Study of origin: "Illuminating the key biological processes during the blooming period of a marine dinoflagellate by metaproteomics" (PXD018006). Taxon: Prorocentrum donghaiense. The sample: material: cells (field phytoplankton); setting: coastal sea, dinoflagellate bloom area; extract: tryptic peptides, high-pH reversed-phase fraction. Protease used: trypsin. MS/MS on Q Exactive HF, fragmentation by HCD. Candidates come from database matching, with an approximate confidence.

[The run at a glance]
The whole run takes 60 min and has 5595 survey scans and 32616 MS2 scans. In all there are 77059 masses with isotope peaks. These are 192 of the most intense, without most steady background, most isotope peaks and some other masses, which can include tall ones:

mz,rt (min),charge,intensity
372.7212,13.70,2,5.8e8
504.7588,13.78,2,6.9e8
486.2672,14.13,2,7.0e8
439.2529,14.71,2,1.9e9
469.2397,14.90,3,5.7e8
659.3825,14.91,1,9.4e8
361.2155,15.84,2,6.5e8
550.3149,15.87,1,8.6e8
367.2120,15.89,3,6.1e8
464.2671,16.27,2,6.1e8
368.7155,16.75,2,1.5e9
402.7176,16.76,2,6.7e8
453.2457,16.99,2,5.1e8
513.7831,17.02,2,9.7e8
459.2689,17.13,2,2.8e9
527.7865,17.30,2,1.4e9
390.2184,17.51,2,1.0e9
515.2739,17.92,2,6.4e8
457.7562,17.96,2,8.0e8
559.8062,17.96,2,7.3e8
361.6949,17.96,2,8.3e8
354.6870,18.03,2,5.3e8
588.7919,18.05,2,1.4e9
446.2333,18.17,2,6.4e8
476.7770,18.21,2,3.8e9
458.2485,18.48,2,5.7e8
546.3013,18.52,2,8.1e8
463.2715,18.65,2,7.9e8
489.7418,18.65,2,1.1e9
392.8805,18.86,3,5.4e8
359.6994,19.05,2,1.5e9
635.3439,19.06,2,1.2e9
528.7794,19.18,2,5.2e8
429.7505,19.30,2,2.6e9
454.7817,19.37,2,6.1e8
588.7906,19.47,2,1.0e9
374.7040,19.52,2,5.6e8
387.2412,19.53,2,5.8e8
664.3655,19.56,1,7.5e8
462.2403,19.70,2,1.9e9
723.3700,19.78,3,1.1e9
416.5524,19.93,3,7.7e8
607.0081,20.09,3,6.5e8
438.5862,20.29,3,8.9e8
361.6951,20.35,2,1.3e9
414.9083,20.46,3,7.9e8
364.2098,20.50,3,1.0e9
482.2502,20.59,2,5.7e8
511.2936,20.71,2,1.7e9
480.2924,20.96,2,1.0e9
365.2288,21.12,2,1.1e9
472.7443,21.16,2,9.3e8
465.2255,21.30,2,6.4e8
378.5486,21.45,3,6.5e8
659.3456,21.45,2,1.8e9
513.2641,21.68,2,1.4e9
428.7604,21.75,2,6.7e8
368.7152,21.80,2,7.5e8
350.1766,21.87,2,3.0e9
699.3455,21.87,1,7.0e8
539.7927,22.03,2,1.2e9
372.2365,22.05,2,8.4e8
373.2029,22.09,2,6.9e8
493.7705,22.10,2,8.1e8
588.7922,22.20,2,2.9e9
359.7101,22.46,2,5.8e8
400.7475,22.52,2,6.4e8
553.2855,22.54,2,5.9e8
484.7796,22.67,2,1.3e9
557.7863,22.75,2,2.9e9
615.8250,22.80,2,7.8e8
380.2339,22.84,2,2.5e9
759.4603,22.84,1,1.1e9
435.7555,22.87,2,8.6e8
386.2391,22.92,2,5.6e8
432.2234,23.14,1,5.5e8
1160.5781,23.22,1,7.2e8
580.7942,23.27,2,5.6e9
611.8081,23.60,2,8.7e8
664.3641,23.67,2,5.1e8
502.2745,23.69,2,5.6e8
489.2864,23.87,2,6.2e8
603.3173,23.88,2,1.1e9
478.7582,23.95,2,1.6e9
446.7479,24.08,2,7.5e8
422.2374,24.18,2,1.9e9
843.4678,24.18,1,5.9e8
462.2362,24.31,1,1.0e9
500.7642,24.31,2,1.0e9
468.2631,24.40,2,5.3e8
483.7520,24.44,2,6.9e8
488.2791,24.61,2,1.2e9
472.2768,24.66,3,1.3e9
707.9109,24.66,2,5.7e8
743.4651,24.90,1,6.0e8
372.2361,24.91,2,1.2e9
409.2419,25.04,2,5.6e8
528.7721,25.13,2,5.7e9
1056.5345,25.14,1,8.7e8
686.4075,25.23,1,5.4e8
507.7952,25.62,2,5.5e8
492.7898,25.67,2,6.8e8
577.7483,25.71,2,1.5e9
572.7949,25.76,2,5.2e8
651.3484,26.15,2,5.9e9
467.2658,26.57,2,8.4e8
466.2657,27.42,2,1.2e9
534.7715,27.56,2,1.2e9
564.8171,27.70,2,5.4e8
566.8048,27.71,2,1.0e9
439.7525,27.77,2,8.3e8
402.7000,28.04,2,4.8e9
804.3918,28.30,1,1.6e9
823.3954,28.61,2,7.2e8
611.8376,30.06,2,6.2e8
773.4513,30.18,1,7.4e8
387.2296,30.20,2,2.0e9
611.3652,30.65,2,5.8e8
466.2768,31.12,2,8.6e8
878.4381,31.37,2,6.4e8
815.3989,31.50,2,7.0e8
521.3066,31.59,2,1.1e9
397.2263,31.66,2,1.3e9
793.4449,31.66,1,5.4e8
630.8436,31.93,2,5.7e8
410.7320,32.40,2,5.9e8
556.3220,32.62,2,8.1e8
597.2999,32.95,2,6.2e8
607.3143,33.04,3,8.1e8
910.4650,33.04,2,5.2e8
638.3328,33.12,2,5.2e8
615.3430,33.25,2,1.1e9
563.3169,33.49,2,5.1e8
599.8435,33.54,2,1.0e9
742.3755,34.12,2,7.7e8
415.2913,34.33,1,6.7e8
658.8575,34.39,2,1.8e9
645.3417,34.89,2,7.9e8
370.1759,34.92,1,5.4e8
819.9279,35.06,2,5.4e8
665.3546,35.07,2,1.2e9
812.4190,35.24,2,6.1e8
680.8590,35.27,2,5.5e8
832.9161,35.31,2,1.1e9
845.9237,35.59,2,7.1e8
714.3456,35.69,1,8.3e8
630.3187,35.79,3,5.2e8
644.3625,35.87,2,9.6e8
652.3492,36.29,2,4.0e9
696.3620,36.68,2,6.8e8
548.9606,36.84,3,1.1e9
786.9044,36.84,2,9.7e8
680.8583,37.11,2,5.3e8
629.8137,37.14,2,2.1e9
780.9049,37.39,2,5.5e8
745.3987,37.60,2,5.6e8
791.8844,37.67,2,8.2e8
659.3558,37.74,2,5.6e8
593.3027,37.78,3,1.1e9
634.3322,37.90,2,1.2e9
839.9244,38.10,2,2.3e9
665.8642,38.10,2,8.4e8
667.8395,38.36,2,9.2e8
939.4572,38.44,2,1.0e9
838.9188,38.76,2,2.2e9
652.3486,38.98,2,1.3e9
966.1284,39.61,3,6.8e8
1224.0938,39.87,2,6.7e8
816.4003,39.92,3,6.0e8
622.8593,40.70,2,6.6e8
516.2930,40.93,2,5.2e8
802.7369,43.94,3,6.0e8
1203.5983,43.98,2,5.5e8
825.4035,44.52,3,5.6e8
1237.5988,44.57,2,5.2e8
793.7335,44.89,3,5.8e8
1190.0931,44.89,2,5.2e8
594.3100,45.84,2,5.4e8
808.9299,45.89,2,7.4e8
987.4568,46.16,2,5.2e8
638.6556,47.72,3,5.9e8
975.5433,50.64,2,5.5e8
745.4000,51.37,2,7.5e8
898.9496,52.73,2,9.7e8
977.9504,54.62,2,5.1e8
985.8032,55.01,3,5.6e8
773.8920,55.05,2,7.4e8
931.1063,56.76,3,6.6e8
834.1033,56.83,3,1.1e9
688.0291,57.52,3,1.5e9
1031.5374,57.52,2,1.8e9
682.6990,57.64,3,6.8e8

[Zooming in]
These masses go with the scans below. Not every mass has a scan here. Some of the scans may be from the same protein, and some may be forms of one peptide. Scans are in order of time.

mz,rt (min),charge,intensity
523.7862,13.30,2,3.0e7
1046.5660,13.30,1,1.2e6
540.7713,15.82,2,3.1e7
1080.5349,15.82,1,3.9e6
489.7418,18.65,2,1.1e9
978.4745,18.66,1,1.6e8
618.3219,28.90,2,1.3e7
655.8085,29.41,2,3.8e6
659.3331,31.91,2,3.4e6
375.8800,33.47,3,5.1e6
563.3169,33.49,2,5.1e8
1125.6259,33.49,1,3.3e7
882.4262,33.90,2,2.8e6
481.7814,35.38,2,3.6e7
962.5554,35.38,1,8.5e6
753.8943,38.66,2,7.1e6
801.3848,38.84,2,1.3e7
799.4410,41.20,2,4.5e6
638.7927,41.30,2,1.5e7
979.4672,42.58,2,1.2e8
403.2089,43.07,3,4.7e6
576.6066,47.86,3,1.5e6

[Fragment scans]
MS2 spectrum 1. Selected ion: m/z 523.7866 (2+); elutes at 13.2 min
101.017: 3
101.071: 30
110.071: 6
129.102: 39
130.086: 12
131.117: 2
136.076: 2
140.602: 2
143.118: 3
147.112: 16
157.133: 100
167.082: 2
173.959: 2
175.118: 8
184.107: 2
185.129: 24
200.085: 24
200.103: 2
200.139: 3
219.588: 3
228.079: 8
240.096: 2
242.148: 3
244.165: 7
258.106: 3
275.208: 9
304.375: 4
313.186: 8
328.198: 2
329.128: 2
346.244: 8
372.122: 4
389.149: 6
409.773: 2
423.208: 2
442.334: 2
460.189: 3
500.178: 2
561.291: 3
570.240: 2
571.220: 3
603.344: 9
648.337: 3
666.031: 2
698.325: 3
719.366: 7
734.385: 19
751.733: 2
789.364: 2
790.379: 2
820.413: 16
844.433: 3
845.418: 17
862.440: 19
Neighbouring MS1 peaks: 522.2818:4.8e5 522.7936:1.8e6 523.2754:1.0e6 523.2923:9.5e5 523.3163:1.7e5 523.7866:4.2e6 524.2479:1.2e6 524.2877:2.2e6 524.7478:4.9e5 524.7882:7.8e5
Ranking:
1. AIQMEQAKK (0.99)
Source protein: 60S ribosomal protein L7a (PCOR1329_LOCUS33567, A0ABN9SXP3, Prorocentrum cordatum)
Assigned peaks: 147.112 y1; 275.208 y2; 346.244 y3; 603.344 y5; 734.385 y6; 862.440 y7; 185.129 b2; 313.186 b3; 129.102 y1-H2O; 130.086 y1-NH3; 844.433 y7-H2O; 845.418 y7-NH3; 423.208 y7-NH3^2; 157.133 a2; 200.103 int. QA; 200.139 int. AK; 240.096 int. EQ-H2O; 242.148 int. IQ; 258.106 int. EQ; 328.198 int. QAK; 389.149 int. QME; 101.071 immonium Q

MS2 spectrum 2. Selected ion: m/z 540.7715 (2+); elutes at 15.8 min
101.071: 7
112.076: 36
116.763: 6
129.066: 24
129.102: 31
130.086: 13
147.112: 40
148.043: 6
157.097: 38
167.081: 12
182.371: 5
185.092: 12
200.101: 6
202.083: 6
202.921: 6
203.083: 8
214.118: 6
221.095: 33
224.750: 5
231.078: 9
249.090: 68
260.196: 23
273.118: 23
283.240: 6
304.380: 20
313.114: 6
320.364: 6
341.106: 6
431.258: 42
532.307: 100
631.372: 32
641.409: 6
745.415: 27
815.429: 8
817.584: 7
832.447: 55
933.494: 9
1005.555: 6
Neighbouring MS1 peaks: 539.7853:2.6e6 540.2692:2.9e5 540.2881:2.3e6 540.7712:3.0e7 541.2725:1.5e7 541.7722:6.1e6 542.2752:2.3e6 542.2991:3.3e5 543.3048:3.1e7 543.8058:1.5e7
Ranking:
1. M[Oxidation]TSNVTGNLK (0.99)
Source protein: Derlin (PCOR1329_LOCUS30210, A0ABN9SK54, Prorocentrum cordatum)
Assigned peaks: 147.112 y1; 260.196 y2; 431.258 y4; 532.307 y5; 631.372 y6; 745.415 y7; 832.447 y8; 933.494 y9; 249.090 b2; 129.102 y1-H2O; 130.086 y1-NH3; 185.092 b2-CH4SO; 231.078 b2-H2O; 221.095 a2; 202.083 int. SN; 214.118 int. NV; 273.118 int. TGN

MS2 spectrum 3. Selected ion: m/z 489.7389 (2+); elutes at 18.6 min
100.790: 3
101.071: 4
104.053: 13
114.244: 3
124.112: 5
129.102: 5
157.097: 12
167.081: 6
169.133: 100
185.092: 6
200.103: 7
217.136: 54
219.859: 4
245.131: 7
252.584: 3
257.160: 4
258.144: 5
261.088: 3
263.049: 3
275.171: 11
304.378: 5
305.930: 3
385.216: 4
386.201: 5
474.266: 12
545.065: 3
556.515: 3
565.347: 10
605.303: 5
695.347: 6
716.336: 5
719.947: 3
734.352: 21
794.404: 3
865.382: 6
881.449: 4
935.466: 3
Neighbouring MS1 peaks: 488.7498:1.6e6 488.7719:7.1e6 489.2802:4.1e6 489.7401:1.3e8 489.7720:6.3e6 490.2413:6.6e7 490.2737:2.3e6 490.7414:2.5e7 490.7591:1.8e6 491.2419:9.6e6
Ranking:
1. LMEMAQQK (0.99)
Source protein: 60S ribosomal protein L7a (PCOR1329_LOCUS33567, A0ABN9SXP3, Prorocentrum cordatum)
Assigned peaks: 275.171 y2; 474.266 y4; 605.303 y5; 734.352 y6; 865.382 y7; 245.131 b2; 129.102 y1-H2O; 257.160 y2-H2O; 258.144 y2-NH3; 385.216 y3-H2O; 386.201 y3-NH3; 716.336 y6-H2O; 217.136 a2; 200.103 int. AQ; 261.088 int. ME; 101.071 immonium Q; 104.053 immonium M

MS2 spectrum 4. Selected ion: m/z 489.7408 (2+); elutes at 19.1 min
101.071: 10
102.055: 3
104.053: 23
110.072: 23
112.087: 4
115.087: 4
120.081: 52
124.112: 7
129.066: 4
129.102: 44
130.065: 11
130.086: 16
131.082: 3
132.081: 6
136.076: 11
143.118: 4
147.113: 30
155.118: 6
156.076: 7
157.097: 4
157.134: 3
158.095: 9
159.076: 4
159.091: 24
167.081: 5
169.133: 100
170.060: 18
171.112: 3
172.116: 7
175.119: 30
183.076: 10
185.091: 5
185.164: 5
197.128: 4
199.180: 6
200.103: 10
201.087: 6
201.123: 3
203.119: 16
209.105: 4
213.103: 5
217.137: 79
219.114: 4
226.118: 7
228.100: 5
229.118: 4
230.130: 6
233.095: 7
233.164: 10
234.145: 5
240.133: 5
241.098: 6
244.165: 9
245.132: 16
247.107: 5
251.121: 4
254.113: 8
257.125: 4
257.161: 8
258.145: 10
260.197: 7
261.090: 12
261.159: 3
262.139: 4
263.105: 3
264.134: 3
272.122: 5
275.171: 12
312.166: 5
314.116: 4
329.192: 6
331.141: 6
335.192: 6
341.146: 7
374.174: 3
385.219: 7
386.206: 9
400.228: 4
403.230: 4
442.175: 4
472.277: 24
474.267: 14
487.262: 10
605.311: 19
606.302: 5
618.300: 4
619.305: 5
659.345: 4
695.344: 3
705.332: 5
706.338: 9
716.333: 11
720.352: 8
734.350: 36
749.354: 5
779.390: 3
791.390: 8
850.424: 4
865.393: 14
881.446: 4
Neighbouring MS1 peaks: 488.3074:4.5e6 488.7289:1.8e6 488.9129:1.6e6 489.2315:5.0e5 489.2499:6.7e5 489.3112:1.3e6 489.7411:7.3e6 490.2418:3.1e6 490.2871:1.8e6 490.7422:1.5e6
The same precursor as scan 3. Recurring here: that scan's b2, y2, y4, y5, y6 and y7.
Ranking:
1. LMEMAQQK (0.99)
Source protein: 60S ribosomal protein L7a (PCOR1329_LOCUS33567, A0ABN9SXP3, Prorocentrum cordatum)
Assigned peaks: 147.113 y1; 275.171 y2; 403.230 y3; 474.267 y4; 605.311 y5; 734.350 y6; 865.393 y7; 245.132 b2; 374.174 b3; 129.102 y1-H2O; 130.086 y1-NH3; 257.161 y2-H2O; 258.145 y2-NH3; 385.219 y3-H2O; 386.206 y3-NH3; 716.333 y6-H2O; 217.137 a2; 331.141 int. MAQ; 101.071 immonium Q; 102.055 immonium E; 104.053 immonium M

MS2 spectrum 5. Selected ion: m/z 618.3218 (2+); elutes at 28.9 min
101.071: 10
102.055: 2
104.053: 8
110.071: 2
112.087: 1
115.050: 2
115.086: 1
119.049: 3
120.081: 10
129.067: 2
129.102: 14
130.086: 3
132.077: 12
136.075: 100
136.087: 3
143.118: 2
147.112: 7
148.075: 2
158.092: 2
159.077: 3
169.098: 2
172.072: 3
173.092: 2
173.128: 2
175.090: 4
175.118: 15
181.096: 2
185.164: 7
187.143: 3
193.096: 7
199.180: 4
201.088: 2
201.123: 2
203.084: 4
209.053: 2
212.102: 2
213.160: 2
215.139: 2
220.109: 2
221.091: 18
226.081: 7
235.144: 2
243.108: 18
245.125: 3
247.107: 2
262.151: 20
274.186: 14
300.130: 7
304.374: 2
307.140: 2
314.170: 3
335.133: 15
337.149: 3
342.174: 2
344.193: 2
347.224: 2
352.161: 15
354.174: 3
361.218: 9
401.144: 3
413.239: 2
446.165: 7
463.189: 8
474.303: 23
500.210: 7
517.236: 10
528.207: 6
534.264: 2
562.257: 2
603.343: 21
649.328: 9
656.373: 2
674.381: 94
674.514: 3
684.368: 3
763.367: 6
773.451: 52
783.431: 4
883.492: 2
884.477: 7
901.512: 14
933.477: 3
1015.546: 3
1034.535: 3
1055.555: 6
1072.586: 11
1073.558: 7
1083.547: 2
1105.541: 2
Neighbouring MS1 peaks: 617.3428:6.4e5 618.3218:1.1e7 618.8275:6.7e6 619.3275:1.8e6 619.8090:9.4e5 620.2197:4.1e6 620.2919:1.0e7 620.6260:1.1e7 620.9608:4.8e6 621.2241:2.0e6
Ranking:
1. YGNQVAELVSR (0.99)
Source protein: ABC transporter domain-containing protein (PCOR1329_LOCUS52772, A0ABN9UY55, Prorocentrum cordatum)
Assigned peaks: 175.118 y1; 262.151 y2; 361.218 y3; 474.303 y4; 603.343 y5; 674.381 y6; 773.451 y7; 901.512 y8; 1015.546 y9; 1072.586 y10; 221.091 b2; 335.133 b3; 463.189 b4; 562.257 b5; 158.092 y1-NH3; 245.125 y2-NH3; 344.193 y3-NH3; 656.373 y6-H2O; 883.492 y8-H2O; 884.477 y8-NH3; 1055.555 y10-NH3; 203.084 b2-H2O; 446.165 b4-NH3; 193.096 a2; 307.140 a3; 534.264 a5; 172.072 int. GN; 173.092 int. AE-CO; 185.164 int. LV-CO; 201.088 int. AE; 213.160 int. LV; 243.108 int. NQ; 300.130 int. GNQ; 314.170 int. AEL; 342.174 int. NQV; 413.239 int. VAEL; 101.071 immonium Q; 102.055 immonium E; 112.087 immonium R-NH3; 136.075 immonium Y

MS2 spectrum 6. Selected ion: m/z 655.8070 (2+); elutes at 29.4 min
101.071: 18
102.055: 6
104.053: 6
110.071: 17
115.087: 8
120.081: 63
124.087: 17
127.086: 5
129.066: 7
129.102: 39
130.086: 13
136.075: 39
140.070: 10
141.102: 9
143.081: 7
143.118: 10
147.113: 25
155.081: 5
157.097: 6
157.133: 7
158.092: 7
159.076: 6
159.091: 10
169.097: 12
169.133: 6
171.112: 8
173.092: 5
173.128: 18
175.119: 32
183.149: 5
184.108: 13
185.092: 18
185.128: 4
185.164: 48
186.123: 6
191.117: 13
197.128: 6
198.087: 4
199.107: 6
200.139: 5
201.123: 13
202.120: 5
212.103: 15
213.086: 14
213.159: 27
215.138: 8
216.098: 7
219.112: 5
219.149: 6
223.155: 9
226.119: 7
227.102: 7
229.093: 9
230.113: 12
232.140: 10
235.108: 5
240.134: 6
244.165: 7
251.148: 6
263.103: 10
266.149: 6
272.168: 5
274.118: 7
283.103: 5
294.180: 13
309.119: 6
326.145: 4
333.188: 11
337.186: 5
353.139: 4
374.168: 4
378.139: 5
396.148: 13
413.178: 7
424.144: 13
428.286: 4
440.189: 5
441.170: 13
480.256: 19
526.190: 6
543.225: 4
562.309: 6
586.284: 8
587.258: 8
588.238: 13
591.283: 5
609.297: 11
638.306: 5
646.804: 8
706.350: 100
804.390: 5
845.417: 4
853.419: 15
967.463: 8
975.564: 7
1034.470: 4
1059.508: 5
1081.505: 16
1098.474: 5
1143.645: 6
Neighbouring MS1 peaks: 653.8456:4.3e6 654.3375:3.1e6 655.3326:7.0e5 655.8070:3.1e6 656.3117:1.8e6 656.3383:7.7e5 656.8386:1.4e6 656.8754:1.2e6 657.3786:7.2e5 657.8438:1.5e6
Ranking:
1. QTNNFPEFTGR (0.99)
Source protein: Glutamine amidotransferase type-2 domain-containing protein (PCOR1329_LOCUS29592, A0ABN9SHM4, Prorocentrum cordatum)
Assigned peaks: 175.119 y1; 232.140 y2; 333.188 y3; 480.256 y4; 609.297 y5; 706.350 y6; 853.419 y7; 967.463 y8; 1081.505 y9; 230.113 b2; 158.092 y1-NH3; 591.283 y5-H2O; 212.103 b2-H2O; 213.086 b2-NH3; 326.145 b3-H2O; 440.189 b4-H2O; 441.170 b4-NH3; 587.258 b5-H2O; 588.238 b5-NH3; 101.071 a1; 202.120 a2; 646.804 prec-H2O^2; 374.168 int. FPE; 102.055 immonium E; 120.081 immonium F

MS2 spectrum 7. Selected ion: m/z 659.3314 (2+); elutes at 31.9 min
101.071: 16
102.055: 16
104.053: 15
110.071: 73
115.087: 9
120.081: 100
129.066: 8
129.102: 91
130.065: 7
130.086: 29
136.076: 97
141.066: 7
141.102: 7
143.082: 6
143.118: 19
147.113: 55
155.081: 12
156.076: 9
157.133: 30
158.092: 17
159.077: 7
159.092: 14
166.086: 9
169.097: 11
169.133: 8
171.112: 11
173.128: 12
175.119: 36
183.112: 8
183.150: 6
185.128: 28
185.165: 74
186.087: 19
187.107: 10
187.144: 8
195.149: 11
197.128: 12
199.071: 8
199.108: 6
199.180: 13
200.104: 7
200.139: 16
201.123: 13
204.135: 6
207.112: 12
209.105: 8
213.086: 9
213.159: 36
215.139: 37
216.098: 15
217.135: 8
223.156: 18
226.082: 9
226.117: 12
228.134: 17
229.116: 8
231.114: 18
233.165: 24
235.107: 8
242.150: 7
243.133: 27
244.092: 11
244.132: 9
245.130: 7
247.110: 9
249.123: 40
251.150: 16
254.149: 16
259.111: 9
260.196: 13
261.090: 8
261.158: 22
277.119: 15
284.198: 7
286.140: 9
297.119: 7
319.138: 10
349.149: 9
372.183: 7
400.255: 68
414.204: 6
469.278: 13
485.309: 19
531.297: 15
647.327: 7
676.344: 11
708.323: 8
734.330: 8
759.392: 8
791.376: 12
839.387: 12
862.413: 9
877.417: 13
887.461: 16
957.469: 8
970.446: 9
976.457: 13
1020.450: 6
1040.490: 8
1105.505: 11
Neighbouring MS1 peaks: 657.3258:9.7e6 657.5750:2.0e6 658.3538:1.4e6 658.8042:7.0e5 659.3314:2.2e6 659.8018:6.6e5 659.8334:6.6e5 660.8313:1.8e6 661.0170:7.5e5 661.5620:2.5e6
Ranking:
1. VLENAMEMPGVK (0.99)
Source protein: Tetratricopeptide repeat protein 21B (PCOR1329_LOCUS54919, A0ABN9V9T1, Prorocentrum cordatum)
Assigned peaks: 147.113 y1; 400.255 y4; 531.297 y5; 791.376 y7; 862.413 y8; 976.457 y9; 1105.505 y10; 213.159 b2; 129.102 y1-H2O; 130.086 y1-NH3; 195.149 b2-H2O; 185.165 a2; 102.055 immonium E; 104.053 immonium M

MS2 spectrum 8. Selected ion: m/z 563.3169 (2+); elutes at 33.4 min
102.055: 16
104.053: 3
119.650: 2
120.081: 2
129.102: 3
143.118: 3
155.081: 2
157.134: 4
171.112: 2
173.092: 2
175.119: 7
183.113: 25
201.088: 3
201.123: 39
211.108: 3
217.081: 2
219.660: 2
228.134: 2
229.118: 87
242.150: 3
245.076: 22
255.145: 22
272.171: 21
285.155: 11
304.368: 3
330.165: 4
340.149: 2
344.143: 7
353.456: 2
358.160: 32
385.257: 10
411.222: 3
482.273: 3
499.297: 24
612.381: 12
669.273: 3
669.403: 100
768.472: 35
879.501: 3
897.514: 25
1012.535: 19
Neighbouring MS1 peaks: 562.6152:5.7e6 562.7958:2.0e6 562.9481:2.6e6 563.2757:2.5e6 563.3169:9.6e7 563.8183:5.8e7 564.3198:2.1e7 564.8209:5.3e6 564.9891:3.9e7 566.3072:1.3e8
Ranking:
1. LDEVGINLPR (0.99)
Source protein: Adenylyl-sulfate kinase (PCOR1329_LOCUS29596, A0ABN9SHM9, Prorocentrum cordatum)
Assigned peaks: 175.119 y1; 272.171 y2; 385.257 y3; 499.297 y4; 612.381 y5; 669.403 y6; 768.472 y7; 897.514 y8; 1012.535 y9; 229.118 b2; 358.160 b3; 255.145 y2-NH3; 482.273 y4-NH3; 879.501 y8-H2O; 211.108 b2-H2O; 340.149 b3-H2O; 201.123 a2; 330.165 a3; 143.118 int. GI-CO; 171.112 int. GI; 217.081 int. DE-CO; 228.134 int. IN; 245.076 int. DE; 285.155 int. GIN; 344.143 int. DEV; 102.055 immonium E

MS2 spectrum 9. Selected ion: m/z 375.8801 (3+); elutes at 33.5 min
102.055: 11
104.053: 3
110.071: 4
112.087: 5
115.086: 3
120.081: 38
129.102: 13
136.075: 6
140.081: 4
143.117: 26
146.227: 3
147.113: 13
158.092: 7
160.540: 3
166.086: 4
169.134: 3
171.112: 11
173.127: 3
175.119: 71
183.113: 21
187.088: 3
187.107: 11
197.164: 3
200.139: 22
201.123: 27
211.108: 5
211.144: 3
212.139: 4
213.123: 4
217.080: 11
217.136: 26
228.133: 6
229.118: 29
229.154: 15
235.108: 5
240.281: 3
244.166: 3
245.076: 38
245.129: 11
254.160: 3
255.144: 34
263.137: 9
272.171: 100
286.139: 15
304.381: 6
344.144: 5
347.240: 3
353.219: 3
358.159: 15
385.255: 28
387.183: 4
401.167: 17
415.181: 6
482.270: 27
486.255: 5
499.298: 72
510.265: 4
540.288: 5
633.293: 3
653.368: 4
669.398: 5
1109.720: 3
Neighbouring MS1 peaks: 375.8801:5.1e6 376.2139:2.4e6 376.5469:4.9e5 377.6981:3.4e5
The same neutral mass as scan 8, at another charge and at about the same time. Recurring here: scan 8's b2, b3, y1, y2, y3, y4 and y6.
Ranking:
1. LDEVGINLPR (0.99)
Source protein: Adenylyl-sulfate kinase (PCOR1329_LOCUS29596, A0ABN9SHM9, Prorocentrum cordatum)
Assigned peaks: 175.119 y1; 272.171 y2; 385.255 y3; 499.298 y4; 669.398 y6; 229.118 b2; 358.159 b3; 158.092 y1-NH3; 254.160 y2-H2O; 255.144 y2-NH3; 482.270 y4-NH3; 211.108 b2-H2O; 201.123 a2; 143.117 int. GI-CO; 171.112 int. GI; 200.139 int. IN-CO; 211.144 int. LP; 217.080 int. DE-CO; 228.133 int. IN; 245.076 int. DE; 286.139 int. EVG; 344.144 int. DEV; 401.167 int. DEVG; 102.055 immonium E; 112.087 immonium R-NH3

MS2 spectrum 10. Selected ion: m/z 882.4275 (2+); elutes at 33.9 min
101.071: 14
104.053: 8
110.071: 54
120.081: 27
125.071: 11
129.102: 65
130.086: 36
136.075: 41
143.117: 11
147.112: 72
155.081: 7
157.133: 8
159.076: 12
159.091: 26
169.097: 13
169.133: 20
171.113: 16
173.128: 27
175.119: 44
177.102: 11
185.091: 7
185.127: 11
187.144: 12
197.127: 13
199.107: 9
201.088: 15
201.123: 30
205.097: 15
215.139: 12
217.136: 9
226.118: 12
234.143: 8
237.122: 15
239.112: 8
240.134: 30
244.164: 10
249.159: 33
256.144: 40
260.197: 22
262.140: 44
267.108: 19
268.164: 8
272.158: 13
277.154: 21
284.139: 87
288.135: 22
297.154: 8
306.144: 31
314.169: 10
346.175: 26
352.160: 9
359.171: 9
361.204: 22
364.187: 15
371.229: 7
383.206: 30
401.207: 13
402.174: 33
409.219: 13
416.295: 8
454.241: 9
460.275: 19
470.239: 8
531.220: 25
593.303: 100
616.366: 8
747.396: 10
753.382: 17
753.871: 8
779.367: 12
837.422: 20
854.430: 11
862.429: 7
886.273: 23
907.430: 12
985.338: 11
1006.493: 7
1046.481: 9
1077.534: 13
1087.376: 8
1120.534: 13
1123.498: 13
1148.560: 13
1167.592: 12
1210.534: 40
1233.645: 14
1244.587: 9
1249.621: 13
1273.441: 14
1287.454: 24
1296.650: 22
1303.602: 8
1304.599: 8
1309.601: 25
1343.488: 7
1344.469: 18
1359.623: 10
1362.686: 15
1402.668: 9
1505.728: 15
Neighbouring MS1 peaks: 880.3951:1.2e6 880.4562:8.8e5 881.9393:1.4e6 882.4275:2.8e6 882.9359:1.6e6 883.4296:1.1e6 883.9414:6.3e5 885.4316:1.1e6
Ranking:
1. TYHELNMQMGVAELK (0.99)
Source protein: Uncharacterized protein (PCOR1329_LOCUS30312, A0ABN9SKF3, Prorocentrum cordatum)
Assigned peaks: 147.112 y1; 260.197 y2; 460.275 y4; 616.366 y6; 747.396 y7; 1006.493 y9; 1120.534 y10; 1233.645 y11; 1362.686 y12; 402.174 b3; 531.220 b4; 1304.599 b11; 129.102 y1-H2O; 130.086 y1-NH3; 371.229 y3-H2O; 237.122 a2; 288.135 int. MGV; 314.169 int. AEL; 101.071 immonium Q; 104.053 immonium M; 110.071 immonium H; 136.075 immonium Y

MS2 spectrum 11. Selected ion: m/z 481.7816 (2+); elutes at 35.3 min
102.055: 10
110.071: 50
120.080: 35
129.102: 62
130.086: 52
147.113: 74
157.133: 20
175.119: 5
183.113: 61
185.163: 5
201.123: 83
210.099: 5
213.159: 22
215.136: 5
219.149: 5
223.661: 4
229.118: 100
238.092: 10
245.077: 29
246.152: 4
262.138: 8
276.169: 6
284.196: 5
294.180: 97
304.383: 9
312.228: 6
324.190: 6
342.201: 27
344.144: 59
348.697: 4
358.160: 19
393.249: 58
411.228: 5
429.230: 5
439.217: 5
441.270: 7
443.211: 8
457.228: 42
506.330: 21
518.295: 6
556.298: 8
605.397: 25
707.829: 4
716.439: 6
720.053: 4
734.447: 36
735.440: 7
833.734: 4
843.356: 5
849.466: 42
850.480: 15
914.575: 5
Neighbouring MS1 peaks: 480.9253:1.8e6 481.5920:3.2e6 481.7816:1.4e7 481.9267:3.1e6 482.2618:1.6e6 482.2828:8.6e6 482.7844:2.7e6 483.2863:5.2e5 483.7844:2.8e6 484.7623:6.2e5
Ranking:
1. LDEVIVFK (0.99)
Source protein: Uncharacterized protein (PCOR1329_LOCUS12092, A0ABN9QL59, Prorocentrum cordatum)
Assigned peaks: 147.113 y1; 294.180 y2; 393.249 y3; 506.330 y4; 605.397 y5; 734.447 y6; 849.466 y7; 229.118 b2; 358.160 b3; 457.228 b4; 129.102 y1-H2O; 130.086 y1-NH3; 276.169 y2-H2O; 716.439 y6-H2O; 439.217 b4-H2O; 201.123 a2; 429.230 a4; 185.163 int. VI-CO; 213.159 int. VI; 245.077 int. DE; 312.228 int. VIV; 324.190 int. EVI-H2O; 342.201 int. EVI; 344.144 int. DEV; 441.270 int. EVIV; 102.055 immonium E; 120.080 immonium F

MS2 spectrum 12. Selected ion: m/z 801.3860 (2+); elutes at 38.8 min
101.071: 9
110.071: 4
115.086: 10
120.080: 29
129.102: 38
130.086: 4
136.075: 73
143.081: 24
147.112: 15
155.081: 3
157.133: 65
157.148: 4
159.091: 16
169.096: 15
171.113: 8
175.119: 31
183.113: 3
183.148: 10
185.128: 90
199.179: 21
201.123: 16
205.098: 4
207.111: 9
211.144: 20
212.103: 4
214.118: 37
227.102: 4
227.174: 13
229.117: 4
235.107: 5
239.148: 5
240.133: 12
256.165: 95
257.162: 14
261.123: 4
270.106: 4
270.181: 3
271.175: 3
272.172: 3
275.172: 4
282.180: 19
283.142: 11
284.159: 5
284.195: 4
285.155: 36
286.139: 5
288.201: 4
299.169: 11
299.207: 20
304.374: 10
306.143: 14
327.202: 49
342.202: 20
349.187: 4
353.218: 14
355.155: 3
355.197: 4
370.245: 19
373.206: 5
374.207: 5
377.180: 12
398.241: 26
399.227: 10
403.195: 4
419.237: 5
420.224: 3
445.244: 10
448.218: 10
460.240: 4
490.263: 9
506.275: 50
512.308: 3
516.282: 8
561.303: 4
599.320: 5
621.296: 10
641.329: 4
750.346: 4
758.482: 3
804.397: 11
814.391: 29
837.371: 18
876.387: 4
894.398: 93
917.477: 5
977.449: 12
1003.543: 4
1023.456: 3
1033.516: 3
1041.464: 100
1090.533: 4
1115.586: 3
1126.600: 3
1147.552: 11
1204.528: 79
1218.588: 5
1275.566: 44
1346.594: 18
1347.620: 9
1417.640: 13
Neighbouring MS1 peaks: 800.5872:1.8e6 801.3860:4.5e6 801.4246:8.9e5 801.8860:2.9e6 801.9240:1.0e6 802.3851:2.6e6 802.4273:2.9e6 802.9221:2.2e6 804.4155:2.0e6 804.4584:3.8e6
Ranking:
1. ALAAAYFGSEDAM[Oxidation]IR (0.99)
Source protein: a variant or close relative of Uncharacterized protein (PCOR1329_LOCUS12092, A0ABN9QL59, Prorocentrum cordatum)
Assigned peaks: 175.119 y1; 288.201 y2; 506.275 y4; 621.296 y5; 750.346 y6; 837.371 y7; 894.398 y8; 1041.464 y9; 1204.528 y10; 1275.566 y11; 1346.594 y12; 1417.640 y13; 185.128 b2; 256.165 b3; 327.202 b4; 398.241 b5; 561.303 b6; 271.175 y2-NH3; 876.387 y8-H2O; 1023.456 y9-H2O; 157.133 a2; 299.207 a4; 370.245 a5; 115.086 int. AA-CO; 143.081 int. AA; 205.098 int. FG; 207.111 int. AY-CO; 214.118 int. AAA; 235.107 int. AY; 306.143 int. AAY; 377.180 int. AAAY; 120.080 immonium F; 136.075 immonium Y

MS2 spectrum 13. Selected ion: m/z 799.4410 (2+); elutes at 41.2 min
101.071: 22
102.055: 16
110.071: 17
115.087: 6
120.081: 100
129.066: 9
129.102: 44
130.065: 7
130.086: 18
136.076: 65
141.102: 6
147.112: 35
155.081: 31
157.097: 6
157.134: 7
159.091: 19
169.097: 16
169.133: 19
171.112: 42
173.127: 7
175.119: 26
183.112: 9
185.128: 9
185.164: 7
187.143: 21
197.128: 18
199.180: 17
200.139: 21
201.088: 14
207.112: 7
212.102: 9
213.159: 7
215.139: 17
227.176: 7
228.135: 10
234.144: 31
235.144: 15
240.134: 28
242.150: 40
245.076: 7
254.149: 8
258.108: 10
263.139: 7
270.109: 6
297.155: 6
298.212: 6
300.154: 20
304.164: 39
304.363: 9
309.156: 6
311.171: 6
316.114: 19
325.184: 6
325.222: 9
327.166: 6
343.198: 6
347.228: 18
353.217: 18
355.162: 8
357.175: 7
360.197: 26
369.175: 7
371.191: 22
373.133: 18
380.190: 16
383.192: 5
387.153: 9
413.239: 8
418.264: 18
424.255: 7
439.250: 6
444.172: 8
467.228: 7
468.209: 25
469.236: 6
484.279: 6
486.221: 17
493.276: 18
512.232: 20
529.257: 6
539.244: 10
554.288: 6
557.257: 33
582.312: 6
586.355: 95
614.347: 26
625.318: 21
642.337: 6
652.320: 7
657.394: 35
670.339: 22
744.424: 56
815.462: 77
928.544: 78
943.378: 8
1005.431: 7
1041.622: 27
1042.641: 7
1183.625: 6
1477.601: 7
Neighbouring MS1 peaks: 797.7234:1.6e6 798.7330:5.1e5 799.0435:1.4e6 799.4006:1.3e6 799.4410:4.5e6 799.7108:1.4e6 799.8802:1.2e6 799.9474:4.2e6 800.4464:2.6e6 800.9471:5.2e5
Ranking:
1. LGAEDALLASAPAALSK (0.99)
Source protein: Uncharacterized protein (PCOR1329_LOCUS56221, A0ABN9VBA3, Prorocentrum cordatum)
Assigned peaks: 147.112 y1; 234.144 y2; 347.228 y3; 418.264 y4; 586.355 y6; 657.394 y7; 744.424 y8; 815.462 y9; 928.544 y10; 1041.622 y11; 614.347 y13^2; 171.112 b2; 242.150 b3; 371.191 b4; 486.221 b5; 557.257 b6; 670.339 b7; 129.102 y1-H2O; 130.086 y1-NH3; 468.209 b5-H2O; 539.244 b6-H2O; 652.320 b7-H2O; 343.198 a4; 529.257 a6; 101.071 int. GA-CO; 129.066 int. GA; 141.102 int. AP-CO; 157.134 int. AL-CO; 169.097 int. AP; 185.128 int. AL; 199.180 int. LL-CO; 201.088 int. AE; 227.176 int. LL; 240.134 int. APA; 245.076 int. ED; 258.108 int. GAE; 298.212 int. ALL; 300.154 int. DAL; 311.171 int. APAA; 316.114 int. AED; 327.166 int. ASAP; 353.217 int. PAAL; 373.133 int. GAED; 387.153 int. AEDA; 413.239 int. DALL; 102.055 immonium E

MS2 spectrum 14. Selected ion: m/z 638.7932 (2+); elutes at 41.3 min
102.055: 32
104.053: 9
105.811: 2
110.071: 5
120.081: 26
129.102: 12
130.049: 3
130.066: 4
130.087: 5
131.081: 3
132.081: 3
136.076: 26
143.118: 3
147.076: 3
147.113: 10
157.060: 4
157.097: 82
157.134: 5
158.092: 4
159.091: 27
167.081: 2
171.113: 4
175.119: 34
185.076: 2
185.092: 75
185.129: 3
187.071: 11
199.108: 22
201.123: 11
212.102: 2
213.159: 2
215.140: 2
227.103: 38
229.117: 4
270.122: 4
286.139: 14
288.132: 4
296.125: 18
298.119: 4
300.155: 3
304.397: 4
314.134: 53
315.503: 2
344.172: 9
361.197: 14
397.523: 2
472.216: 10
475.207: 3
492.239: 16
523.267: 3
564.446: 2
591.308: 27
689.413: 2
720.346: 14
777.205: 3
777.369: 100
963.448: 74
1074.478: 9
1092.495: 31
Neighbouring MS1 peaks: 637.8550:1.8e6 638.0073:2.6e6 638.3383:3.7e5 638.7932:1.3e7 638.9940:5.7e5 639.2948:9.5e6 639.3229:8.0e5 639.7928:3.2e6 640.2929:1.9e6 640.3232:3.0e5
Ranking:
1. SPEWGEVMWR (0.99)
Source protein: Uncharacterized protein (PCOR1329_LOCUS80539, A0ABN9Y161, Prorocentrum cordatum)
Assigned peaks: 175.119 y1; 361.197 y2; 492.239 y3; 591.308 y4; 720.346 y5; 777.369 y6; 963.448 y7; 1092.495 y8; 185.092 b2; 314.134 b3; 158.092 y1-NH3; 344.172 y2-NH3; 475.207 y3-NH3; 1074.478 y8-H2O; 167.081 b2-H2O; 296.125 b3-H2O; 157.097 a2; 286.139 a3; 187.071 int. GE; 199.108 int. PE-CO; 201.123 int. EV-CO; 227.103 int. PE; 229.117 int. EV; 472.216 int. WGEV; 102.055 immonium E; 104.053 immonium M; 159.091 immonium W

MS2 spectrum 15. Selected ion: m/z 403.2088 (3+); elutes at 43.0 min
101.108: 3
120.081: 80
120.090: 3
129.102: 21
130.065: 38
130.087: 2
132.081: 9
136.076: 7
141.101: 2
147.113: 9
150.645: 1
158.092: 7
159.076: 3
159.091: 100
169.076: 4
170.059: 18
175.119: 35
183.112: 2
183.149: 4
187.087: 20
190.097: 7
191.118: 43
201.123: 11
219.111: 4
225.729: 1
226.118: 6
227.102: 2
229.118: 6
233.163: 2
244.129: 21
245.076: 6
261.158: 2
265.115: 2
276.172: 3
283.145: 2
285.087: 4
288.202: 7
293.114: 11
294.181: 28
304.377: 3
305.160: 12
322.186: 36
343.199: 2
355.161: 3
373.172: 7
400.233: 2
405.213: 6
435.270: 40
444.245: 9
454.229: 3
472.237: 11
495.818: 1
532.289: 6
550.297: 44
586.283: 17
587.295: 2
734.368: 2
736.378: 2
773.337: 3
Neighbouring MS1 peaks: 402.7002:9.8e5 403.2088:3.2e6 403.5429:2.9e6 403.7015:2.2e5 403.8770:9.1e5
Ranking:
1. KDEVWDLFR (0.99)
Source protein: RRM domain-containing protein (PCOR1329_LOCUS28750, A0ABN9SGZ7, Prorocentrum cordatum)
Assigned peaks: 175.119 y1; 322.186 y2; 435.270 y3; 550.297 y4; 736.378 y5; 244.129 b2; 373.172 b3; 187.087 b3^2; 472.237 b4; 773.337 b6; 158.092 y1-NH3; 305.160 y2-NH3; 532.289 y4-H2O; 226.118 b2-H2O; 227.102 b2-NH3; 355.161 b3-H2O; 454.229 b4-H2O; 101.108 a1; 444.245 a4; 201.123 int. EV-CO; 229.118 int. EV; 233.163 int. LF-CO; 245.076 int. DE; 261.158 int. LF; 120.081 immonium F; 159.091 immonium W

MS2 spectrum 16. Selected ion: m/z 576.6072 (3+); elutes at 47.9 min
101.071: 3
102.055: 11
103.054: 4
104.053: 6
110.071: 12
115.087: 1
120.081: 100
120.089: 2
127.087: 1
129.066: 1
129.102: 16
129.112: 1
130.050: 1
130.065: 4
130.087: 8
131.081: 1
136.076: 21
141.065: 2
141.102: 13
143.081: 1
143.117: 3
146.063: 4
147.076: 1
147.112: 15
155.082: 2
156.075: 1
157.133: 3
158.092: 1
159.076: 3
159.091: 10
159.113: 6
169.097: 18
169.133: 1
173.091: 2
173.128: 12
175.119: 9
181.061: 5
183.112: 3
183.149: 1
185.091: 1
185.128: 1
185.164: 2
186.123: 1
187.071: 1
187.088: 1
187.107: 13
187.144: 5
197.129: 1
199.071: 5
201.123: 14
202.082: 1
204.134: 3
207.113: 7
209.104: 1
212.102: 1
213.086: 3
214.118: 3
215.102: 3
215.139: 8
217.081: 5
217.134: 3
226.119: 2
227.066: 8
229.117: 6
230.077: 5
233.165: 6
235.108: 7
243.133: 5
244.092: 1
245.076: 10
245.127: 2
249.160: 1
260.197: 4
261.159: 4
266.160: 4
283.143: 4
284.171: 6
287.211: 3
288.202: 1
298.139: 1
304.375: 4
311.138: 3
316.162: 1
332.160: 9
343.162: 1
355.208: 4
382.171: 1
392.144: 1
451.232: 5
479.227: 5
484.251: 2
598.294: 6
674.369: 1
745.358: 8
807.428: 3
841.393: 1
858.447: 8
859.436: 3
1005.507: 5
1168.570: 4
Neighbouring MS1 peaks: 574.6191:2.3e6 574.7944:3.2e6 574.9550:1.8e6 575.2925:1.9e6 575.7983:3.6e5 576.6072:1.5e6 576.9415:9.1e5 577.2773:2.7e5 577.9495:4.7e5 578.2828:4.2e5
Ranking: none found

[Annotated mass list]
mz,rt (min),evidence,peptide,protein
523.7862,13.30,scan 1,AIQMEQAKK,60S ribosomal protein L7a (A0ABN9SXP3)
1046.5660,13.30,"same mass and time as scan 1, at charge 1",AIQMEQAKK,60S ribosomal protein L7a (A0ABN9SXP3)
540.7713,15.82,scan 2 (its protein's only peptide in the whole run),M[Oxidation]TSNVTGNLK,Derlin (A0ABN9SK54) (rests on one peptide)
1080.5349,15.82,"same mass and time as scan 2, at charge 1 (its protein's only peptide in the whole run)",M[Oxidation]TSNVTGNLK,Derlin (A0ABN9SK54) (rests on one peptide)
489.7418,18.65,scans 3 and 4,LMEMAQQK,60S ribosomal protein L7a (A0ABN9SXP3)
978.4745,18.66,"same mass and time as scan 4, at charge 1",LMEMAQQK,60S ribosomal protein L7a (A0ABN9SXP3)
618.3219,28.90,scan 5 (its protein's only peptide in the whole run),YGNQVAELVSR,ABC transporter domain-containing protein (A0ABN9UY55) (rests on one peptide)
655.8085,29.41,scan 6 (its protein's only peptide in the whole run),QTNNFPEFTGR,Glutamine amidotransferase type-2 domain-containing protein (A0ABN9SHM4) (rests on one peptide)
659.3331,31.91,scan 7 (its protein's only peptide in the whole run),VLENAMEMPGVK,Tetratricopeptide repeat protein 21B (A0ABN9V9T1) (rests on one peptide)
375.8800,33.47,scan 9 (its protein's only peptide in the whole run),LDEVGINLPR,Adenylyl-sulfate kinase (A0ABN9SHM9) (rests on one peptide)
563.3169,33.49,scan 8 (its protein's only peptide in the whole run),LDEVGINLPR,Adenylyl-sulfate kinase (A0ABN9SHM9) (rests on one peptide)
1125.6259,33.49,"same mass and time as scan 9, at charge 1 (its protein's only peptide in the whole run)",LDEVGINLPR,Adenylyl-sulfate kinase (A0ABN9SHM9) (rests on one peptide)
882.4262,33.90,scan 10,TYHELNMQMGVAELK,Uncharacterized protein (A0ABN9SKF3)
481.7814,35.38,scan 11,LDEVIVFK,Uncharacterized protein (A0ABN9QL59)
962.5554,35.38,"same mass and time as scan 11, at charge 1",LDEVIVFK,Uncharacterized protein (A0ABN9QL59)
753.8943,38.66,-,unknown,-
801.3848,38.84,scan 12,ALAAAYFGSEDAM[Oxidation]IR,a variant or close relative of Uncharacterized protein (A0ABN9QL59)
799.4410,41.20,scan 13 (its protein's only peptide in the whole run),LGAEDALLASAPAALSK,Uncharacterized protein (A0ABN9VBA3) (rests on one peptide)
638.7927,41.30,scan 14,SPEWGEVMWR,Uncharacterized protein (A0ABN9Y161)
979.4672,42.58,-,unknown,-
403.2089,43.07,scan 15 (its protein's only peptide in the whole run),KDEVWDLFR,RRM domain-containing protein (A0ABN9SGZ7) (rests on one peptide)
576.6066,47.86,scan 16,unknown,-

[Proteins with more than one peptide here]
- Scans 1, 3 and 4: 2 peptides of 60S ribosomal protein L7a (PCOR1329_LOCUS33567, A0ABN9SXP3, Prorocentrum cordatum). These scans cover residues 110-117 and 275-283 of its 289 residues.
- Scans 11 and 12: 2 peptides of Uncharacterized protein (PCOR1329_LOCUS12092, A0ABN9QL59, Prorocentrum cordatum) or of its close relatives.